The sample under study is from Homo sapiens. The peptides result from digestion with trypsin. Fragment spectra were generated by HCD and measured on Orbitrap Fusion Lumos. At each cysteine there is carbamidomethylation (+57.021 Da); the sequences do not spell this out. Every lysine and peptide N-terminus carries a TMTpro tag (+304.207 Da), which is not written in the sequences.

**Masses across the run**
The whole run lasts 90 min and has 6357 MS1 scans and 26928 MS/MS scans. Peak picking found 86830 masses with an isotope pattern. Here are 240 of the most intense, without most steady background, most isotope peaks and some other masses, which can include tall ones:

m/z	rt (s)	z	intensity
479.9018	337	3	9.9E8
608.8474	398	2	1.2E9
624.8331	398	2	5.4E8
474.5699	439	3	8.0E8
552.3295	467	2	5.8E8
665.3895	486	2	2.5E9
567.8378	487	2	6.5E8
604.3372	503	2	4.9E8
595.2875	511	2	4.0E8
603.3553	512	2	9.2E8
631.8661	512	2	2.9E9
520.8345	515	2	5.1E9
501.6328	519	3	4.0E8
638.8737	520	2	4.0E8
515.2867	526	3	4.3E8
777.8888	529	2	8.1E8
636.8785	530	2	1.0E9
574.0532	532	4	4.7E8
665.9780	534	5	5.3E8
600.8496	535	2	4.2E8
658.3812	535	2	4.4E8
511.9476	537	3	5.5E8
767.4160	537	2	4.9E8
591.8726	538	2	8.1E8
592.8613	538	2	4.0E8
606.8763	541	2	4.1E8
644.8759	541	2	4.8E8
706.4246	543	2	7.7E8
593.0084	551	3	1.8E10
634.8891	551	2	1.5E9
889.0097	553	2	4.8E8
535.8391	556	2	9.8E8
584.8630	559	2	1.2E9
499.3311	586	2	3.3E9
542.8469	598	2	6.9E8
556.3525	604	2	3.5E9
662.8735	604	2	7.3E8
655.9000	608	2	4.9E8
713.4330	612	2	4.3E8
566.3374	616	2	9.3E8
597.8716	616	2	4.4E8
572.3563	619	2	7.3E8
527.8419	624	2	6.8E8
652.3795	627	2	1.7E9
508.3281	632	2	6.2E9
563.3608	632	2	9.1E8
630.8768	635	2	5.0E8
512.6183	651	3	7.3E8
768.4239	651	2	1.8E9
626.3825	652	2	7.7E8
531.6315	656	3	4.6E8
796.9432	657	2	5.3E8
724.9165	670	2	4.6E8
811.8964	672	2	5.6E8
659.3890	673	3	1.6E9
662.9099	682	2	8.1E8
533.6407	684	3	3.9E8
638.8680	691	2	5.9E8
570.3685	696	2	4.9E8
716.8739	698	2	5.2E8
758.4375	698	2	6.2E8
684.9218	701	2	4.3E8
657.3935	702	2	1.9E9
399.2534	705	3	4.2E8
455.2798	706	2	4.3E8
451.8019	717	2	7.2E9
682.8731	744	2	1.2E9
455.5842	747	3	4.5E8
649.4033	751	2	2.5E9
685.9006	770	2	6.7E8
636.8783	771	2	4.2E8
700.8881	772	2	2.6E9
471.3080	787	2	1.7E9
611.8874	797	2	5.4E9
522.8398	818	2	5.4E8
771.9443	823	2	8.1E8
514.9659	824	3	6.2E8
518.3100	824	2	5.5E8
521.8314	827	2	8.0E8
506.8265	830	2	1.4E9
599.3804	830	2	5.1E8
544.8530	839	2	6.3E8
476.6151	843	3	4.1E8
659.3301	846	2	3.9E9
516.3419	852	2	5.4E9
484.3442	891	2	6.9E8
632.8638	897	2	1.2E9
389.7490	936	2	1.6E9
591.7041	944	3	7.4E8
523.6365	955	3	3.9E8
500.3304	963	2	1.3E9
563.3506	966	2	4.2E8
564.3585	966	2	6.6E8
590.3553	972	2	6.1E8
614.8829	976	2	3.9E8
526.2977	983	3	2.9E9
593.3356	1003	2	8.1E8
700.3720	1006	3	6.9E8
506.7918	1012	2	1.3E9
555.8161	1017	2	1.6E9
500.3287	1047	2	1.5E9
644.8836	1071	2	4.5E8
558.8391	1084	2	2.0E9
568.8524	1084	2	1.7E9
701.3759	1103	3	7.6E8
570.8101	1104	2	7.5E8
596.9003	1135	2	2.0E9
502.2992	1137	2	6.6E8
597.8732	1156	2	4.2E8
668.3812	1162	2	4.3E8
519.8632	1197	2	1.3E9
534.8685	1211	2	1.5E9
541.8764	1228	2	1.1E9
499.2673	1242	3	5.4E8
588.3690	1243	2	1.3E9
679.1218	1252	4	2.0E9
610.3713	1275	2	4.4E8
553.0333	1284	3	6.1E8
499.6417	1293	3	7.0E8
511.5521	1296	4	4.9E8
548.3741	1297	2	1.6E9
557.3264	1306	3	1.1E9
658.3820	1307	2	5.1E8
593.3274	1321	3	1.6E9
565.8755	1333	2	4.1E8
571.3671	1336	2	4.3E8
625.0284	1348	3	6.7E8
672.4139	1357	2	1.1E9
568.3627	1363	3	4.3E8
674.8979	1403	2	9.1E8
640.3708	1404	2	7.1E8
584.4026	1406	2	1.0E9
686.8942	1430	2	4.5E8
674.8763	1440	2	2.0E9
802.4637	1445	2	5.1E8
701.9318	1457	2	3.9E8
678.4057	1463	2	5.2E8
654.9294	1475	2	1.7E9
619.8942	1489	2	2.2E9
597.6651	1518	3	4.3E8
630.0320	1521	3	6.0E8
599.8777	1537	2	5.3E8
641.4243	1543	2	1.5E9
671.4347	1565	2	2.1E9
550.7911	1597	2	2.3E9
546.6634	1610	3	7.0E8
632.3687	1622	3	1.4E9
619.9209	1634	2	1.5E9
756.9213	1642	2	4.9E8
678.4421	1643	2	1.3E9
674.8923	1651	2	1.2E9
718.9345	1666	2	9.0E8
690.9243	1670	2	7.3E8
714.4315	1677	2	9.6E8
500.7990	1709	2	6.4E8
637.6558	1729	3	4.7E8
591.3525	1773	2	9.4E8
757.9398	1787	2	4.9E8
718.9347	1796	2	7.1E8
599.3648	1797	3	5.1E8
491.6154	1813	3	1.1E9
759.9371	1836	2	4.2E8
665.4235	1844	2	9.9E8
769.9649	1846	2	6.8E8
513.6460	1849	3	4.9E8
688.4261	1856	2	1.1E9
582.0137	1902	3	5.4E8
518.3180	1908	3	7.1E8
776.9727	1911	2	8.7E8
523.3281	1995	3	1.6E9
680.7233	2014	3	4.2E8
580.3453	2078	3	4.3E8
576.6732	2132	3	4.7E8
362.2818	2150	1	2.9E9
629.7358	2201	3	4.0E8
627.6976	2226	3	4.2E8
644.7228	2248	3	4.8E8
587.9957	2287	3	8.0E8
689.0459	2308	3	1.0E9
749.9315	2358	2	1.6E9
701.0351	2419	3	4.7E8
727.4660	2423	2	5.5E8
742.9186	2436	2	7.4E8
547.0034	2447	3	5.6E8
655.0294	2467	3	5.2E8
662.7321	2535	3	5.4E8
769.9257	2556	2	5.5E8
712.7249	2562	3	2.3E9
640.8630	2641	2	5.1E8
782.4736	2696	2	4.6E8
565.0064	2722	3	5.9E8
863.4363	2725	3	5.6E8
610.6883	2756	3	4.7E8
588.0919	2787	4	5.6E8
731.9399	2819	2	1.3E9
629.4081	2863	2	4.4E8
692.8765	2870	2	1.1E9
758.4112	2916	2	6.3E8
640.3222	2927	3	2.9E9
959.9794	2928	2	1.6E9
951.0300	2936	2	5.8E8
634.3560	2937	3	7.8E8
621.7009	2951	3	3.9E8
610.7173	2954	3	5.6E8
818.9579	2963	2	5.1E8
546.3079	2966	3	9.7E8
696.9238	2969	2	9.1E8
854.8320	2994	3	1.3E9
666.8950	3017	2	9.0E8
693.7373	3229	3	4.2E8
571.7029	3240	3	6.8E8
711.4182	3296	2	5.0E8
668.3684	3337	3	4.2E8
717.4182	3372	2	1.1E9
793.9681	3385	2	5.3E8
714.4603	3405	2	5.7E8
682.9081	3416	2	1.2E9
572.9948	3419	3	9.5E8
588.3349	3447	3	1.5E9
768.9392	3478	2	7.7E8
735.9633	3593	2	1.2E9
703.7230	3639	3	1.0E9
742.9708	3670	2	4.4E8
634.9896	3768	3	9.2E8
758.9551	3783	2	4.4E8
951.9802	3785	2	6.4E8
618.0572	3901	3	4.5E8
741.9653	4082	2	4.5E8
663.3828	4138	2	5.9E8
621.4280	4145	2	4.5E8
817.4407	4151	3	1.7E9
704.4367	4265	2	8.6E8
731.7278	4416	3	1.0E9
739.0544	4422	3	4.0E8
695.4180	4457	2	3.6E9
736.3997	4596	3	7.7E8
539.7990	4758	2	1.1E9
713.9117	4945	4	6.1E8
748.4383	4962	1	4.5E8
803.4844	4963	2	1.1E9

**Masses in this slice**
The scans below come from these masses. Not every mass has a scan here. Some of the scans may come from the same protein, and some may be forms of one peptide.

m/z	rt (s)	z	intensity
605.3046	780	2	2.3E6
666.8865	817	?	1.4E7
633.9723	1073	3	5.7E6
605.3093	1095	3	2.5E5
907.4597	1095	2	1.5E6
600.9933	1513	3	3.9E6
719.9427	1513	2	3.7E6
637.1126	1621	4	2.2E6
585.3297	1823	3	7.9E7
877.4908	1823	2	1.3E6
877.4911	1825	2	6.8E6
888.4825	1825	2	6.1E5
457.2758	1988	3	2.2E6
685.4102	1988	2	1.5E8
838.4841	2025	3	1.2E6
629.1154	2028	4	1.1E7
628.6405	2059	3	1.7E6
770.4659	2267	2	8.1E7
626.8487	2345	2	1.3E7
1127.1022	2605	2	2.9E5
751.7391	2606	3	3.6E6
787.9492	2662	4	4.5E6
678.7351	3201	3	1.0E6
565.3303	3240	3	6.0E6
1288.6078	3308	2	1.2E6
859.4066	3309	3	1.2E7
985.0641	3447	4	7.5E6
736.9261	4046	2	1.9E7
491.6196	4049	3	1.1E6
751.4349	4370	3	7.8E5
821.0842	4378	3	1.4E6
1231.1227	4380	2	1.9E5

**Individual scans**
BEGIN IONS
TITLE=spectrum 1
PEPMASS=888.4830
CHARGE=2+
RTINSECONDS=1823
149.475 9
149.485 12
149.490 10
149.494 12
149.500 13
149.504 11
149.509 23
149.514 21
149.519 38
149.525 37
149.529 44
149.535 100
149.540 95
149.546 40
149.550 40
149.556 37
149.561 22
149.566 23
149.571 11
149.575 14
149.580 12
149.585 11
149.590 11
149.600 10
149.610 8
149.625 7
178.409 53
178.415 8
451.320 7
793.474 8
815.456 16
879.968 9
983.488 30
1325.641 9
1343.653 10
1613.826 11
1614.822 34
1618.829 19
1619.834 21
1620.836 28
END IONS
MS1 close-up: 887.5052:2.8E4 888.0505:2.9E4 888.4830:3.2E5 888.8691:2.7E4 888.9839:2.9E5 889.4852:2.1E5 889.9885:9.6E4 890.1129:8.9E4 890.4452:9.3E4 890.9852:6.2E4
Sequence: no peptide assigned

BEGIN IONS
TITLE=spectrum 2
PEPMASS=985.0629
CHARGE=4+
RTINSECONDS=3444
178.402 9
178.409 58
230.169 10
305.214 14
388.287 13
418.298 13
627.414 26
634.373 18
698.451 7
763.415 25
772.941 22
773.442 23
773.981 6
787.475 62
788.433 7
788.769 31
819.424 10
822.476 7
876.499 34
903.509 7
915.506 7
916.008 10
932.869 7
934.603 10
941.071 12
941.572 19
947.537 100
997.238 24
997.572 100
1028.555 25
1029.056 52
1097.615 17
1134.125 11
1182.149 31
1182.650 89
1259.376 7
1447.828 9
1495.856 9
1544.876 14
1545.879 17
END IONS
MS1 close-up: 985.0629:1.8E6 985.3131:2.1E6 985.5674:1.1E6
Sequence: LTDELAPPKPPLPEGEVPPPRPPPPEEK selected as M+1 (0.35)
Ions assigned:
mz,ion
305.214,whole tag
418.298,b_1
627.414,internal PPK
634.373,b_3
698.451,internal APPK
763.415,b_4
772.941,y_11++
773.442,y_11++ iso1
787.475,b_9++
788.433,y_19+++
788.769,y_19+++ iso1
822.476,y_12++
876.499,b_5
903.509,y_5
915.506,y_14++
916.008,y_14++ iso1
934.603,internal PPKPPL
941.071,b_12++
941.572,b_12++ iso1
947.537,b_6
997.238,y_22+++
997.572,y_22+++ iso1
1028.555,y_16++
1029.056,y_16++ iso1
1097.615,y_7
1182.149,y_19++
1182.650,y_19++ iso1
1447.828,y_10
1544.876,y_11
1545.879,y_11 iso1

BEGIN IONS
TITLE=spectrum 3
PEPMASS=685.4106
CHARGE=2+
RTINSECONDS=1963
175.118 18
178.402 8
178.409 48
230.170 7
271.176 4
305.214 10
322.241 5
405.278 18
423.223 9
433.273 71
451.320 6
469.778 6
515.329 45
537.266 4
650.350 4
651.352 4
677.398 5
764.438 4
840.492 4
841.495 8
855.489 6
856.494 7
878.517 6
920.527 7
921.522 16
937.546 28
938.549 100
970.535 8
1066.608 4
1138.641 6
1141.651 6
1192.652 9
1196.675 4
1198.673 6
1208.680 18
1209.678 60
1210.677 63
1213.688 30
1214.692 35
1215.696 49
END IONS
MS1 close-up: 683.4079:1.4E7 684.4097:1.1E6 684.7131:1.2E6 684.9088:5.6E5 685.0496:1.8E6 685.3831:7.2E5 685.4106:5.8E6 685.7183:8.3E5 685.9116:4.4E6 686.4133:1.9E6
Sequence: QPPIDNIIR (0.99)
Ions assigned:
mz,ion
175.118,y_1
271.176,y_2-NH3
305.214,whole tag
405.278,a_1
423.223,internal PPID
433.273,b_1
515.329,y_4
537.266,internal PPIDN
650.350,internal PPIDNI
840.492,y_7
855.489,b_5
920.527,y_8-NH3
937.546,y_8

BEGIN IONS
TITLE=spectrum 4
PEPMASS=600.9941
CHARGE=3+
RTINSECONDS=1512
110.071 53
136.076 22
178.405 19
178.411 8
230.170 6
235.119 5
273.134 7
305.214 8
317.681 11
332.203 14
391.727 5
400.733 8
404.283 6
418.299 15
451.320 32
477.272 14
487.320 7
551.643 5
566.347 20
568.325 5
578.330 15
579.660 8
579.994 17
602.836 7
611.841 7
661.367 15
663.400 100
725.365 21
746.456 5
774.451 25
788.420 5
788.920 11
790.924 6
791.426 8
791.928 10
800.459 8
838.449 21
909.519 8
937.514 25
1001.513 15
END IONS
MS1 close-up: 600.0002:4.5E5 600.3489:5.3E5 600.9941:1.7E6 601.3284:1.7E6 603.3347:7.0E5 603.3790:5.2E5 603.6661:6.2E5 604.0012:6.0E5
Sequence: LCM[+15.9949]LYHPDK (0.99)
Ions assigned:
mz,ion
110.071,imm. H
136.076,imm. Y
235.119,internal HP
305.214,whole tag
332.203,y_3++
391.727,y_4-H2O++
400.733,y_4++
418.299,b_1
451.320,y_1
566.347,y_2
578.330,b_2
579.660,prec-CH4SO+++
579.994,prec-CH4SO+++ iso1
661.367,b_3-CH4SO
663.400,y_3
725.365,b_3
774.451,b_4-CH4SO
800.459,y_4
838.449,b_4
937.514,b_5-CH4SO
1001.513,b_5

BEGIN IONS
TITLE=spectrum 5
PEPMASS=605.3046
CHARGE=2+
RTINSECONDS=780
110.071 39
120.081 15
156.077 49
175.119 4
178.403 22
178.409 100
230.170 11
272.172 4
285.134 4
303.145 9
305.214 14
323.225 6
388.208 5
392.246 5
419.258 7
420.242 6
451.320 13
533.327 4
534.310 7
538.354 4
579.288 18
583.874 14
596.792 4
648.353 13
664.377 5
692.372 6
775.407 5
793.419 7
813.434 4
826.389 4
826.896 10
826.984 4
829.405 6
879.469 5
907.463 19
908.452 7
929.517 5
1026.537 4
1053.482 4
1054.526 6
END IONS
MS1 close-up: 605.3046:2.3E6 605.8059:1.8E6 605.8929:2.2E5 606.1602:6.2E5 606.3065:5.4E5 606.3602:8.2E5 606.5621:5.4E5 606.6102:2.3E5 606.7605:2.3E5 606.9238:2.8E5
Sequence: NCLTNFH (0.99)
Ions assigned:
mz,ion
110.071,imm. H
120.081,imm. F
156.077,y_1
285.134,y_2-H2O
303.145,y_2
305.214,whole tag
419.258,b_1
579.288,b_2
596.792,prec-NH3++
664.377,a_3
692.372,b_3
775.407,b_4-H2O
793.419,b_4
879.469,a_5
907.463,b_5
1026.537,a_6
1054.526,b_6

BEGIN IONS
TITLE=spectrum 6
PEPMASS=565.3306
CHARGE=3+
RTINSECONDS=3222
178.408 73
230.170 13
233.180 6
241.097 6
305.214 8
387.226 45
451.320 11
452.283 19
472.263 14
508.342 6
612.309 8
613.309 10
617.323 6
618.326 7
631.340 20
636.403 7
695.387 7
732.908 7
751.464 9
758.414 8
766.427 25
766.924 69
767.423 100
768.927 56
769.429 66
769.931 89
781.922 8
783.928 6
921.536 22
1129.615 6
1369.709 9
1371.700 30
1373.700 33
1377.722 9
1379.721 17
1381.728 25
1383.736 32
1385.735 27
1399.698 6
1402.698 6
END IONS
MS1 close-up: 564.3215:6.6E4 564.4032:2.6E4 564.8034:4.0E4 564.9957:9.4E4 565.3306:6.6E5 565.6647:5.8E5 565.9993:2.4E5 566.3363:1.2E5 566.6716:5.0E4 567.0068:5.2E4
Sequence: FLALGDSGVGK, carrying a sodium ion in place of a proton (+21.982 Da) at an undetermined site (0.40)
Ions assigned:
mz,ion
305.214,whole tag
451.320,y_1
452.283,b_1
508.342,y_2
636.403,b_3
751.464,y_5
1129.615,y_9

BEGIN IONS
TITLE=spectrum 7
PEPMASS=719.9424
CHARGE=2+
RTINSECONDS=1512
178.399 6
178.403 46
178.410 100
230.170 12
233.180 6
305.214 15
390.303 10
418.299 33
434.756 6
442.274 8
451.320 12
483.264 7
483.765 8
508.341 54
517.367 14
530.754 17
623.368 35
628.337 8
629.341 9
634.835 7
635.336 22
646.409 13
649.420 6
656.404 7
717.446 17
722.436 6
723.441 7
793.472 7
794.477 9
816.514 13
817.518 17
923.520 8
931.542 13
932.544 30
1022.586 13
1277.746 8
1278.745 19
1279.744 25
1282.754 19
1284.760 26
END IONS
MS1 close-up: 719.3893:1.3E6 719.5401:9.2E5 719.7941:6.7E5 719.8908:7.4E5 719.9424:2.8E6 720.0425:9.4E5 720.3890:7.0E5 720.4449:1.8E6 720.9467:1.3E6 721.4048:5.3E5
Sequence: LVEAVDGK (0.80); alternatively IVEAVDGK (0.20)
Leucine and isoleucine cannot be told apart here.
Ions assigned (first sequence):
mz,ion
305.214,whole tag
390.303,a_1
418.299,b_1
451.320,y_1
508.341,y_2
517.367,b_2
623.368,y_3
646.409,b_3
717.446,b_4
722.436,y_4
793.472,y_5
816.514,b_5
931.542,b_6

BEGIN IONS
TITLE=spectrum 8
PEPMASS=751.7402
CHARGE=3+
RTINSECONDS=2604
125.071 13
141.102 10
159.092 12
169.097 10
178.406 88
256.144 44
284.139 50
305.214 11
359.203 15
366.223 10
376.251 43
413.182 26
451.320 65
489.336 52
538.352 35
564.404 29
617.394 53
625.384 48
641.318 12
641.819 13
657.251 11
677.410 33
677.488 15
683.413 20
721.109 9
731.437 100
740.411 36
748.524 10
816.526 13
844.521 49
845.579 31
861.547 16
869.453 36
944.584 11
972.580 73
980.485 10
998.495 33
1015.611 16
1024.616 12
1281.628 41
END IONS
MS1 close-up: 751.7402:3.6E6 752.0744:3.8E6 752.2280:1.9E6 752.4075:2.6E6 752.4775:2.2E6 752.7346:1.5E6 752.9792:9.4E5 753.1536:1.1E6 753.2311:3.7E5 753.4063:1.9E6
Sequence: ALQNLQPWEEDSSK (0.99)
Ions assigned:
mz,ion
159.092,imm. W
256.144,internal PW-CO
284.139,internal PW
305.214,whole tag
376.251,b_1
413.182,internal PWE
451.320,y_1
489.336,b_2
538.352,y_2
617.394,b_3
625.384,y_3
641.318,y_8++
641.819,y_8++ iso1
657.251,internal PWEED
731.437,b_4
740.411,y_4
816.526,a_5
844.521,b_5
869.453,y_5
944.584,a_6
972.580,b_6
980.485,y_6-H2O
998.495,y_6
1281.628,y_8

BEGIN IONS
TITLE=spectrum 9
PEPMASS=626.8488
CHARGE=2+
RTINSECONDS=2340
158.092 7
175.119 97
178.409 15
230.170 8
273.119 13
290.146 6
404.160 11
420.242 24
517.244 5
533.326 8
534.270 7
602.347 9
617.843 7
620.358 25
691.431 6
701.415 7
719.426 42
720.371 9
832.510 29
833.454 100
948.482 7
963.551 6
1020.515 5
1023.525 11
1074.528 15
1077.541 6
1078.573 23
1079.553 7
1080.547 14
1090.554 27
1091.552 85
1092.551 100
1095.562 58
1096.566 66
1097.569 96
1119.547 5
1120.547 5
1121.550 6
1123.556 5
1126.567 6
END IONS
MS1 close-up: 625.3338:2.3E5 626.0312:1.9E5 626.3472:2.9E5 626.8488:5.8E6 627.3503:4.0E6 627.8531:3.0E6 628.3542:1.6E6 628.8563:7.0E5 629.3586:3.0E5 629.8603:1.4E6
Sequence: DLSVLMDR (0.99)
Ions assigned:
mz,ion
158.092,y_1-NH3
175.119,y_1
273.119,y_2-NH3
290.146,y_2
404.160,y_3-NH3
420.242,b_1
517.244,y_4-NH3
533.326,b_2
534.270,y_4
602.347,b_3-H2O
617.843,prec-H2O++
620.358,b_3
691.431,a_4
701.415,b_4-H2O
719.426,b_4
720.371,y_6
832.510,b_5
833.454,y_7
963.551,b_6
1078.573,b_7

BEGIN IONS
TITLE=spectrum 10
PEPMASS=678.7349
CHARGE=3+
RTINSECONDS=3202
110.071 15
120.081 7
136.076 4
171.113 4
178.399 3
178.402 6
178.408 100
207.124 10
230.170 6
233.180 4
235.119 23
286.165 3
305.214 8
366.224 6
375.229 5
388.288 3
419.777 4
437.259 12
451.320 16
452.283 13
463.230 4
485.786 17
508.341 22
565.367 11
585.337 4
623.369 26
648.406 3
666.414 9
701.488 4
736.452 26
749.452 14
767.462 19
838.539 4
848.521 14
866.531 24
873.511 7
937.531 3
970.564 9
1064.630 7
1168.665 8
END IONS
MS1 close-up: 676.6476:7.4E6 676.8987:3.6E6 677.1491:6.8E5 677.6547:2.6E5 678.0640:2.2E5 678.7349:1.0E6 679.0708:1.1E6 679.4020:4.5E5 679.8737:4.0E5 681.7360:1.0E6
Sequence: FITTVGIDFREK (0.99)
Ions assigned:
mz,ion
120.081,imm. F
305.214,whole tag
451.320,y_1
452.283,b_1
565.367,b_2
648.406,b_3-H2O
666.414,b_3
749.452,b_4-H2O
767.462,b_4
838.539,a_5
848.521,b_5-H2O
866.531,b_5
1168.665,y_7

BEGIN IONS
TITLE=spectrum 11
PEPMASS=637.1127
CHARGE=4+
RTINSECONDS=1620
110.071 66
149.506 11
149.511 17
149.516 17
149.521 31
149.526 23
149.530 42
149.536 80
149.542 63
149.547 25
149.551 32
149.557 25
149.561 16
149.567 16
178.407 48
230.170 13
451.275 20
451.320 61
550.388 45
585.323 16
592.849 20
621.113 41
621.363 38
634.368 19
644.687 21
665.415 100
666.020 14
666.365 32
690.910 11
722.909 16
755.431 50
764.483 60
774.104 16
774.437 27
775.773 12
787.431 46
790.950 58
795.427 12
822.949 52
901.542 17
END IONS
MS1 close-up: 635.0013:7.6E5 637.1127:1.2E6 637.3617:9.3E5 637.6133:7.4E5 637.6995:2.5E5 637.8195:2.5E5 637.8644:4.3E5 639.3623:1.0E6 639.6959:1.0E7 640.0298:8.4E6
Sequence: KW[+31.9898]QTM[+15.9949]IEAHVDVK (0.85)
Ions assigned:
mz,ion
110.071,imm. H
451.275,y_5++
451.320,y_1
550.388,y_2
592.849,b_4++
621.113,prec-CH4SO++++
621.363,prec-CH4SO++++ iso1
665.415,y_3
666.020,b_11+++
666.365,b_5++
722.909,b_6++
764.483,y_4
787.431,b_7++
822.949,b_8++
901.542,y_5

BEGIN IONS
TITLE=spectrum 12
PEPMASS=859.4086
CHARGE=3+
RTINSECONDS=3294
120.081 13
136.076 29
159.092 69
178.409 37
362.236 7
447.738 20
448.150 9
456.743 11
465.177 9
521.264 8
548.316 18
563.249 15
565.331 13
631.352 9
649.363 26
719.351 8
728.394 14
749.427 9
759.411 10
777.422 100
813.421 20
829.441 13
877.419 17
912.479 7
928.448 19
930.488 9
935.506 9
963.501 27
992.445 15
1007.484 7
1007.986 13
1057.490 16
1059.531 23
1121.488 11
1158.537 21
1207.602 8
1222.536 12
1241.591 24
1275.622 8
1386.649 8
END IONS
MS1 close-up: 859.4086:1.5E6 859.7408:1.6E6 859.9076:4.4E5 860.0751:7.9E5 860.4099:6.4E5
Sequence: GWTQWYDLTEDGTRPQAM[+15.9949]T (0.99)
Ions assigned:
mz,ion
136.076,imm. Y
159.092,imm. W
362.236,b_1
465.177,internal WYD
548.316,b_2
563.249,y_5
631.352,b_3-H2O
649.363,b_3
719.351,y_6
749.427,a_4
759.411,b_4-H2O
777.422,b_4
813.421,y_8-CH4SO
877.419,y_8
928.448,y_9-CH4SO
935.506,a_5
963.501,b_5
992.445,y_9
1007.484,b_14++
1007.986,b_14++ iso1
1057.490,y_10-CH4SO
1121.488,y_10
1158.537,y_11-CH4SO
1222.536,y_11
1241.591,b_7
1386.649,y_13-CH4SO

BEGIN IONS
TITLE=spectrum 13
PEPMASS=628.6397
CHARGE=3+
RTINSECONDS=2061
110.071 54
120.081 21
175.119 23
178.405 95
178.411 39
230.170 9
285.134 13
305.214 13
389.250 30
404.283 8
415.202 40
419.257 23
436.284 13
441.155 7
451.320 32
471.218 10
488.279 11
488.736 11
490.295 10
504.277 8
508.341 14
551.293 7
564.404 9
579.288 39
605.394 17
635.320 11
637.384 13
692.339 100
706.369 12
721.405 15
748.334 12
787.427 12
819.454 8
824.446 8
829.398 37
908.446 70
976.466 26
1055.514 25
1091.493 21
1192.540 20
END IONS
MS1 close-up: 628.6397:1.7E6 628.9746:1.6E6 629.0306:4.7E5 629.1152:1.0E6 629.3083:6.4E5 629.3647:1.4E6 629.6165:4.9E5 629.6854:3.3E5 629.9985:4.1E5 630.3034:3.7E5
Sequence: NCLTN[+0.9840]FHGMDLTR (0.99)
Ions assigned:
mz,ion
110.071,imm. H
120.081,imm. F
175.119,y_1
285.134,internal FH
305.214,whole tag
389.250,y_3
415.202,y_7++
419.257,b_1
441.155,internal HGMD
488.736,y_8++
504.277,y_4
551.293,a_2
579.288,b_2
635.320,y_5
692.339,y_6
748.334,b_10++
829.398,y_7
908.446,b_5
976.466,y_8
1055.514,b_6
1091.493,y_9
1192.540,y_10

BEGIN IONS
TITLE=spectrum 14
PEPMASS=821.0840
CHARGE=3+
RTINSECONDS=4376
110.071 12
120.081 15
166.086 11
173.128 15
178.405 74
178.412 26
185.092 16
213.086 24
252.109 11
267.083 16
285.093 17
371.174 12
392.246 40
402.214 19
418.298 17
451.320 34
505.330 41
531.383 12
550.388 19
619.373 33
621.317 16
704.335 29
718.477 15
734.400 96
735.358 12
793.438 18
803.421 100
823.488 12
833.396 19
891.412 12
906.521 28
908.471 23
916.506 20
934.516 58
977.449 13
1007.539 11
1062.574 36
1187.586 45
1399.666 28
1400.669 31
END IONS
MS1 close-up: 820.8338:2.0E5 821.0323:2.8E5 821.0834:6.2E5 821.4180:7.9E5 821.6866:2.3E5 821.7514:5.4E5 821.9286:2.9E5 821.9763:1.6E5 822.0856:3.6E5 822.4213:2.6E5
Sequence: SLNDSIQPDPLCLHNSSLF (0.99)
Ions assigned:
mz,ion
110.071,imm. H
120.081,imm. F
166.086,y_1
185.092,internal PD-CO
213.086,internal PD
252.109,internal HN
371.174,internal PLC
392.246,b_1
505.330,b_2
619.373,b_3
621.317,internal PLCLH
704.335,y_6
734.400,b_4
735.358,internal PLCLHN
803.421,b_5-H2O
906.521,a_6
916.506,b_6-H2O
934.516,b_6
977.449,y_8
1062.574,b_7
1187.586,y_10
1399.666,y_12
1400.669,y_12 iso1

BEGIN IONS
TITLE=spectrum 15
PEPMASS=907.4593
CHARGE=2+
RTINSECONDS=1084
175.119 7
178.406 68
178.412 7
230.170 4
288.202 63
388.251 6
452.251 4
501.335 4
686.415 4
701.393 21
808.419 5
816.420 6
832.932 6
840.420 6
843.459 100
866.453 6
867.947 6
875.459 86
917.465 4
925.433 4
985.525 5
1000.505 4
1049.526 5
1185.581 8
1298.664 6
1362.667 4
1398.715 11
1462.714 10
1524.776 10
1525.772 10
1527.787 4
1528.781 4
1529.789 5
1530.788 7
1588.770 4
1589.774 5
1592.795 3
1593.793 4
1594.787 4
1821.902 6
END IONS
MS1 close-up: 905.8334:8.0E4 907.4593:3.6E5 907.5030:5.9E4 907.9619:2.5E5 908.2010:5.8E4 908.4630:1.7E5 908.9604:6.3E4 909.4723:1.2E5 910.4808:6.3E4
Sequence: M[+15.9949]LGQM[+15.9949]TDQVADLR (0.99)
Ions assigned:
mz,ion
175.119,y_1
288.202,y_2
452.251,b_1
501.335,b_2-CH4SO
686.415,b_4-CH4SO
701.393,y_6
816.420,y_7
875.459,prec-CH4SO++
917.465,y_8
1000.505,y_9-CH4SO
1049.526,b_7-CH4SO
1185.581,y_11-CH4SO
1298.664,y_12-CH4SO
1362.667,y_12
1462.714,b_11-CH4SO

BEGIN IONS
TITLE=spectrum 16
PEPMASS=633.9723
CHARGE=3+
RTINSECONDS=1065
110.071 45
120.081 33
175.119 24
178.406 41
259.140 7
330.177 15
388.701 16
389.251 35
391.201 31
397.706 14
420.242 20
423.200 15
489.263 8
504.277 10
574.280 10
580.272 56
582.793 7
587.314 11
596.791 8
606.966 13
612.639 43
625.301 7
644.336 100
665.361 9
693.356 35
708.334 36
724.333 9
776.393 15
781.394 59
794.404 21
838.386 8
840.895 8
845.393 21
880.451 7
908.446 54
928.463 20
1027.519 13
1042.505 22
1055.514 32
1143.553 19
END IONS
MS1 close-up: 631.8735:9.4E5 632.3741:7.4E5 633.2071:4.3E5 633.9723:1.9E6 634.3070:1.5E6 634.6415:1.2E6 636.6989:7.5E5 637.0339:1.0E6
Compared with scan 13, the neutral mass is about 16.00 Da heavier. The peaks in common include that scan's b_5, b_6, y_1, y_3 and y_4. Moved by the same mass, divided by the ion's charge: that scan's y_6 to 708.334, y_7 to 845.393, y_7++ to 423.200.
Sequence: N[+0.9840]CLTNFHGM[+15.9949]DLTR (0.99)
Ions assigned:
mz,ion
110.071,imm. H
120.081,imm. F
175.119,y_1
259.140,y_2-NH3
389.251,y_3
391.201,y_7-CH4SO++
420.242,b_1
423.200,y_7++
504.277,y_4
580.272,b_2
587.314,y_5-CH4SO
596.791,b_7++
612.639,prec-CH4SO+++
625.301,b_8++
644.336,y_6-CH4SO
665.361,a_3
693.356,b_3
708.334,y_6
776.393,b_4-H2O
781.394,y_7-CH4SO
794.404,b_4
845.393,y_7
880.451,a_5
908.446,b_5
928.463,y_8-CH4SO
1027.519,a_6
1042.505,y_9-CH4SO
1055.514,b_6
1143.553,y_10-CH4SO

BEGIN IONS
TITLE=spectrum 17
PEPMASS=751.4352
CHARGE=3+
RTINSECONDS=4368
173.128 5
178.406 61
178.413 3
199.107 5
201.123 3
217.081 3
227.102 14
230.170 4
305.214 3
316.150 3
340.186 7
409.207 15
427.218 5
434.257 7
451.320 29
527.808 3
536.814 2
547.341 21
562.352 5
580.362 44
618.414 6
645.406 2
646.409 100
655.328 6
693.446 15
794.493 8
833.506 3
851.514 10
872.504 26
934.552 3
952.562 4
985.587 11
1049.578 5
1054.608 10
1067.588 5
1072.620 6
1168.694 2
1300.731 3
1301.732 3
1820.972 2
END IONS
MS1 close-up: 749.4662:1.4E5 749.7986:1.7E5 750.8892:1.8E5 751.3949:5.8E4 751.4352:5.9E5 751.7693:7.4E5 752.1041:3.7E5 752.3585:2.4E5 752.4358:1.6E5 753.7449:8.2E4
Sequence: ELVPELSLDTGTLEK (0.99)
Ions assigned:
mz,ion
173.128,internal LS-CO
199.107,internal PE-CO
201.123,internal LS
217.081,internal DT
227.102,internal PE
305.214,whole tag
316.150,internal SLD
340.186,internal PEL
427.218,internal PELS
434.257,b_1
451.320,y_1
547.341,b_2
562.352,y_2-H2O
580.362,y_2
618.414,a_3
646.409,b_3
655.328,internal PELSLD
693.446,y_3
794.493,y_4
833.506,y_5-H2O
851.514,y_5
872.504,b_5
934.552,y_6-H2O
952.562,y_6
985.587,b_6
1049.578,y_7-H2O
1054.608,b_7-H2O
1067.588,y_7
1072.620,b_7
1300.731,b_9
1301.732,b_9 iso1

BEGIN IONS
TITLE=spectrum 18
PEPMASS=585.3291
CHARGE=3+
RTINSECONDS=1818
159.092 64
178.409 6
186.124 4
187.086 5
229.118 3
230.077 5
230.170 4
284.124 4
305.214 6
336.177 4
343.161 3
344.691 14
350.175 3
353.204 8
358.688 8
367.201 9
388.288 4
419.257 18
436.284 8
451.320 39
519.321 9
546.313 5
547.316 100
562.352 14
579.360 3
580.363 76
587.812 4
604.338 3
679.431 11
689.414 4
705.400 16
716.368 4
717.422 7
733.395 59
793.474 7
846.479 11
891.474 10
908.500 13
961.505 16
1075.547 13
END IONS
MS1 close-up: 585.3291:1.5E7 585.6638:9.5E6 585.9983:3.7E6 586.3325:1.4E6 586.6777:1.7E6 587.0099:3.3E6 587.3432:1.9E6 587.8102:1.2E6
Sequence: NQWIDNVEK (0.99)
Ions assigned:
mz,ion
159.092,imm. W
229.118,internal ID
230.077,internal DN
305.214,whole tag
343.161,internal IDN
419.257,b_1
451.320,y_1
519.321,a_2
547.316,b_2
562.352,y_2-H2O
580.363,y_2
604.338,y_7++
679.431,y_3
705.400,a_3
716.368,b_3-NH3
733.395,b_3
793.474,y_4
846.479,b_4
891.474,y_5-NH3
908.500,y_5
961.505,b_5
1075.547,b_6

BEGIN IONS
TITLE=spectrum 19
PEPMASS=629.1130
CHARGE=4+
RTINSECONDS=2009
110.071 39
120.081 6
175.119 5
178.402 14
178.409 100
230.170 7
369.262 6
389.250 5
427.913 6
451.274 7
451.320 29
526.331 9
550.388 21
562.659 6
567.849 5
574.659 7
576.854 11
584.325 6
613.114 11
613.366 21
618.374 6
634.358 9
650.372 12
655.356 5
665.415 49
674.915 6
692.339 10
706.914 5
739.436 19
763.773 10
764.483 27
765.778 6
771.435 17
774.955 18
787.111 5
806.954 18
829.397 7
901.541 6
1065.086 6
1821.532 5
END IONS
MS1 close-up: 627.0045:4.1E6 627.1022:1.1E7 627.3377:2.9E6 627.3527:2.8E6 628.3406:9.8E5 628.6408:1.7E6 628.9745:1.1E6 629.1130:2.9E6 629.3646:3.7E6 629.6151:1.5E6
Compared with scan 11, this peptide measures about 32.00 Da lighter. Shared peaks include that scan's y_1, y_2, y_3, y_4, y_5 and y_5++. Moved by the same mass, divided by the ion's charge: that scan's b_4++ to 576.854, b_5++ to 650.372, b_6++ to 706.914, b_7++ to 771.435, b_8++ to 806.954.
Sequence: KWQTM[+15.9949]IEAHVDVK (0.99)
Ions assigned:
mz,ion
110.071,imm. H
369.262,b_1++
451.274,y_5++
451.320,y_1
526.331,b_3++
550.388,y_2
567.849,b_4-H2O++
576.854,b_4++
613.114,prec-CH4SO++++
613.366,prec-CH4SO++++ iso1
650.372,b_5++
655.356,b_11+++
665.415,y_3
706.914,b_6++
764.483,y_4
771.435,b_7++
806.954,b_8++
901.541,y_5

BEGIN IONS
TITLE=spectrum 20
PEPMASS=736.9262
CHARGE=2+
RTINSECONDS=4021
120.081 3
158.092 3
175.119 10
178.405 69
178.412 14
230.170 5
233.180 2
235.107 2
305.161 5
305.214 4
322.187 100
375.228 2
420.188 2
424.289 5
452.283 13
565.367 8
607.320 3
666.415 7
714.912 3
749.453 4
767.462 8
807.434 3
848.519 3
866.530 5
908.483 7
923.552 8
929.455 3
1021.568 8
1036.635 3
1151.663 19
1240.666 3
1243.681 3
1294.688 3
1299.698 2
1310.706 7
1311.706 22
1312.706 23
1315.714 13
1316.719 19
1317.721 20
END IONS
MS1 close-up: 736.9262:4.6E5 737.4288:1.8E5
Against scan 10, the neutral mass is about 561.35 Da lighter. Shared peaks include that scan's b_1, b_2, b_3, b_4 and b_5. Shifted by that mass: that scan's y_7 to 607.320 (y_5 here).
Sequence: FITTVGIDFR (0.99)
Ions assigned:
mz,ion
120.081,imm. F
158.092,y_1-NH3
175.119,y_1
305.161,y_2-NH3
305.214,whole tag
322.187,y_2
420.188,y_3-NH3
424.289,a_1
452.283,b_1
565.367,b_2
607.320,y_5
666.415,b_3
749.453,b_4-H2O
767.462,b_4
807.434,y_7
848.519,b_5-H2O
866.530,b_5
908.483,y_8
923.552,b_6
1021.568,y_9
1036.635,b_7
1151.663,b_8

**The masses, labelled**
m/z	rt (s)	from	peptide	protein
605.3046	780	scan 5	NCLTNFH	RPS3A
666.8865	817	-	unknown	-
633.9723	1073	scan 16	N[+0.9840]CLTNFHGM[+15.9949]DLTR	RPS3A
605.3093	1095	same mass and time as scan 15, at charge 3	M[+15.9949]LGQM[+15.9949]TDQVADLR	VCL
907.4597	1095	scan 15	M[+15.9949]LGQM[+15.9949]TDQVADLR	VCL
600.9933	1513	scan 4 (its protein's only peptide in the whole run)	LCM[+15.9949]LYHPDK	DNAJC11 (rests on one peptide)
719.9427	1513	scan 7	LVEAVDGK (I or L uncertain)	COLGALT1 (or a close relative)
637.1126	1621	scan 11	KW[+31.9898]QTM[+15.9949]IEAHVDVK	RPS3A
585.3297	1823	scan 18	NQWIDNVEK	VCL
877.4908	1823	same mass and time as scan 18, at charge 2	NQWIDNVEK	VCL
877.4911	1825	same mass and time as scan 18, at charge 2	NQWIDNVEK	VCL
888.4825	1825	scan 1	unknown	-
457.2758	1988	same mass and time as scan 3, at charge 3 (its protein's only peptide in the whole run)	QPPIDNIIR	KPNA2 (rests on one peptide)
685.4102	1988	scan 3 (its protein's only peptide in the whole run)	QPPIDNIIR	KPNA2 (rests on one peptide)
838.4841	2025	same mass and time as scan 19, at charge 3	KWQTM[+15.9949]IEAHVDVK	RPS3A
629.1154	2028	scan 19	KWQTM[+15.9949]IEAHVDVK	RPS3A
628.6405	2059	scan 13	NCLTN[+0.9840]FHGMDLTR	RPS3A
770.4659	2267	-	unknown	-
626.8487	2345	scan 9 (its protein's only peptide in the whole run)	DLSVLMDR	URB1 (rests on one peptide)
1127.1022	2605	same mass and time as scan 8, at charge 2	ALQNLQPWEEDSSK	TLX3
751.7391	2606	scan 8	ALQNLQPWEEDSSK	TLX3
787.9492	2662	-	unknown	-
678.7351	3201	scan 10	FITTVGIDFREK	RAB27A (or a close relative)
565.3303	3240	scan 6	FLALGDSGVGK with a sodium ion in place of a proton (+21.982 Da); the site is not settled (only a guess)	RAB27A, if the peptide is right
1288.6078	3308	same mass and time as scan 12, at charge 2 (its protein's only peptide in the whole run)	GWTQWYDLTEDGTRPQAM[+15.9949]T	ESYT2 (rests on one peptide)
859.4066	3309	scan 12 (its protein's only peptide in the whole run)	GWTQWYDLTEDGTRPQAM[+15.9949]T	ESYT2 (rests on one peptide)
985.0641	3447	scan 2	LTDELAPPKPPLPEGEVPPPRPPPPEEK selected as M+1 (only a guess)	VCL, if the peptide is right
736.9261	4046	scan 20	FITTVGIDFR	RAB27A (or a close relative)
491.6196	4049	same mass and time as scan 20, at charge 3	FITTVGIDFR	RAB27A (or a close relative)
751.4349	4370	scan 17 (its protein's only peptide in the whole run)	ELVPELSLDTGTLEK	ATP7A (rests on one peptide)
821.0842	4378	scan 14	SLNDSIQPDPLCLHNSSLF	TLX3
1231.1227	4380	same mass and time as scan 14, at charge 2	SLNDSIQPDPLCLHNSSLF	TLX3

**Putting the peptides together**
- Scans 5, 11, 13, 16 and 19: 3 peptides of Small ribosomal subunit protein eS1 (RPS3A, P61247). These scans cover residues 95-107 and 116-128 of its 264 residues.
- Scans 8 and 14: 2 peptides of T-cell leukemia homeobox protein 3 (TLX3, O43711). These scans cover residues 251-283 of its 291 residues.
- Scans 10 and 20: 2 peptides of Ras-related protein Rab-27A (RAB27A, P51159). These scans cover residues 38-49 of its 221 residues. Each could also come from a close relative. Scan 6 may belong here too.
- Scans 15 and 18: 2 peptides of Vinculin (VCL, P18206). These scans cover residues 327-339 and 700-708 of its 1134 residues. Scan 2 may belong here too.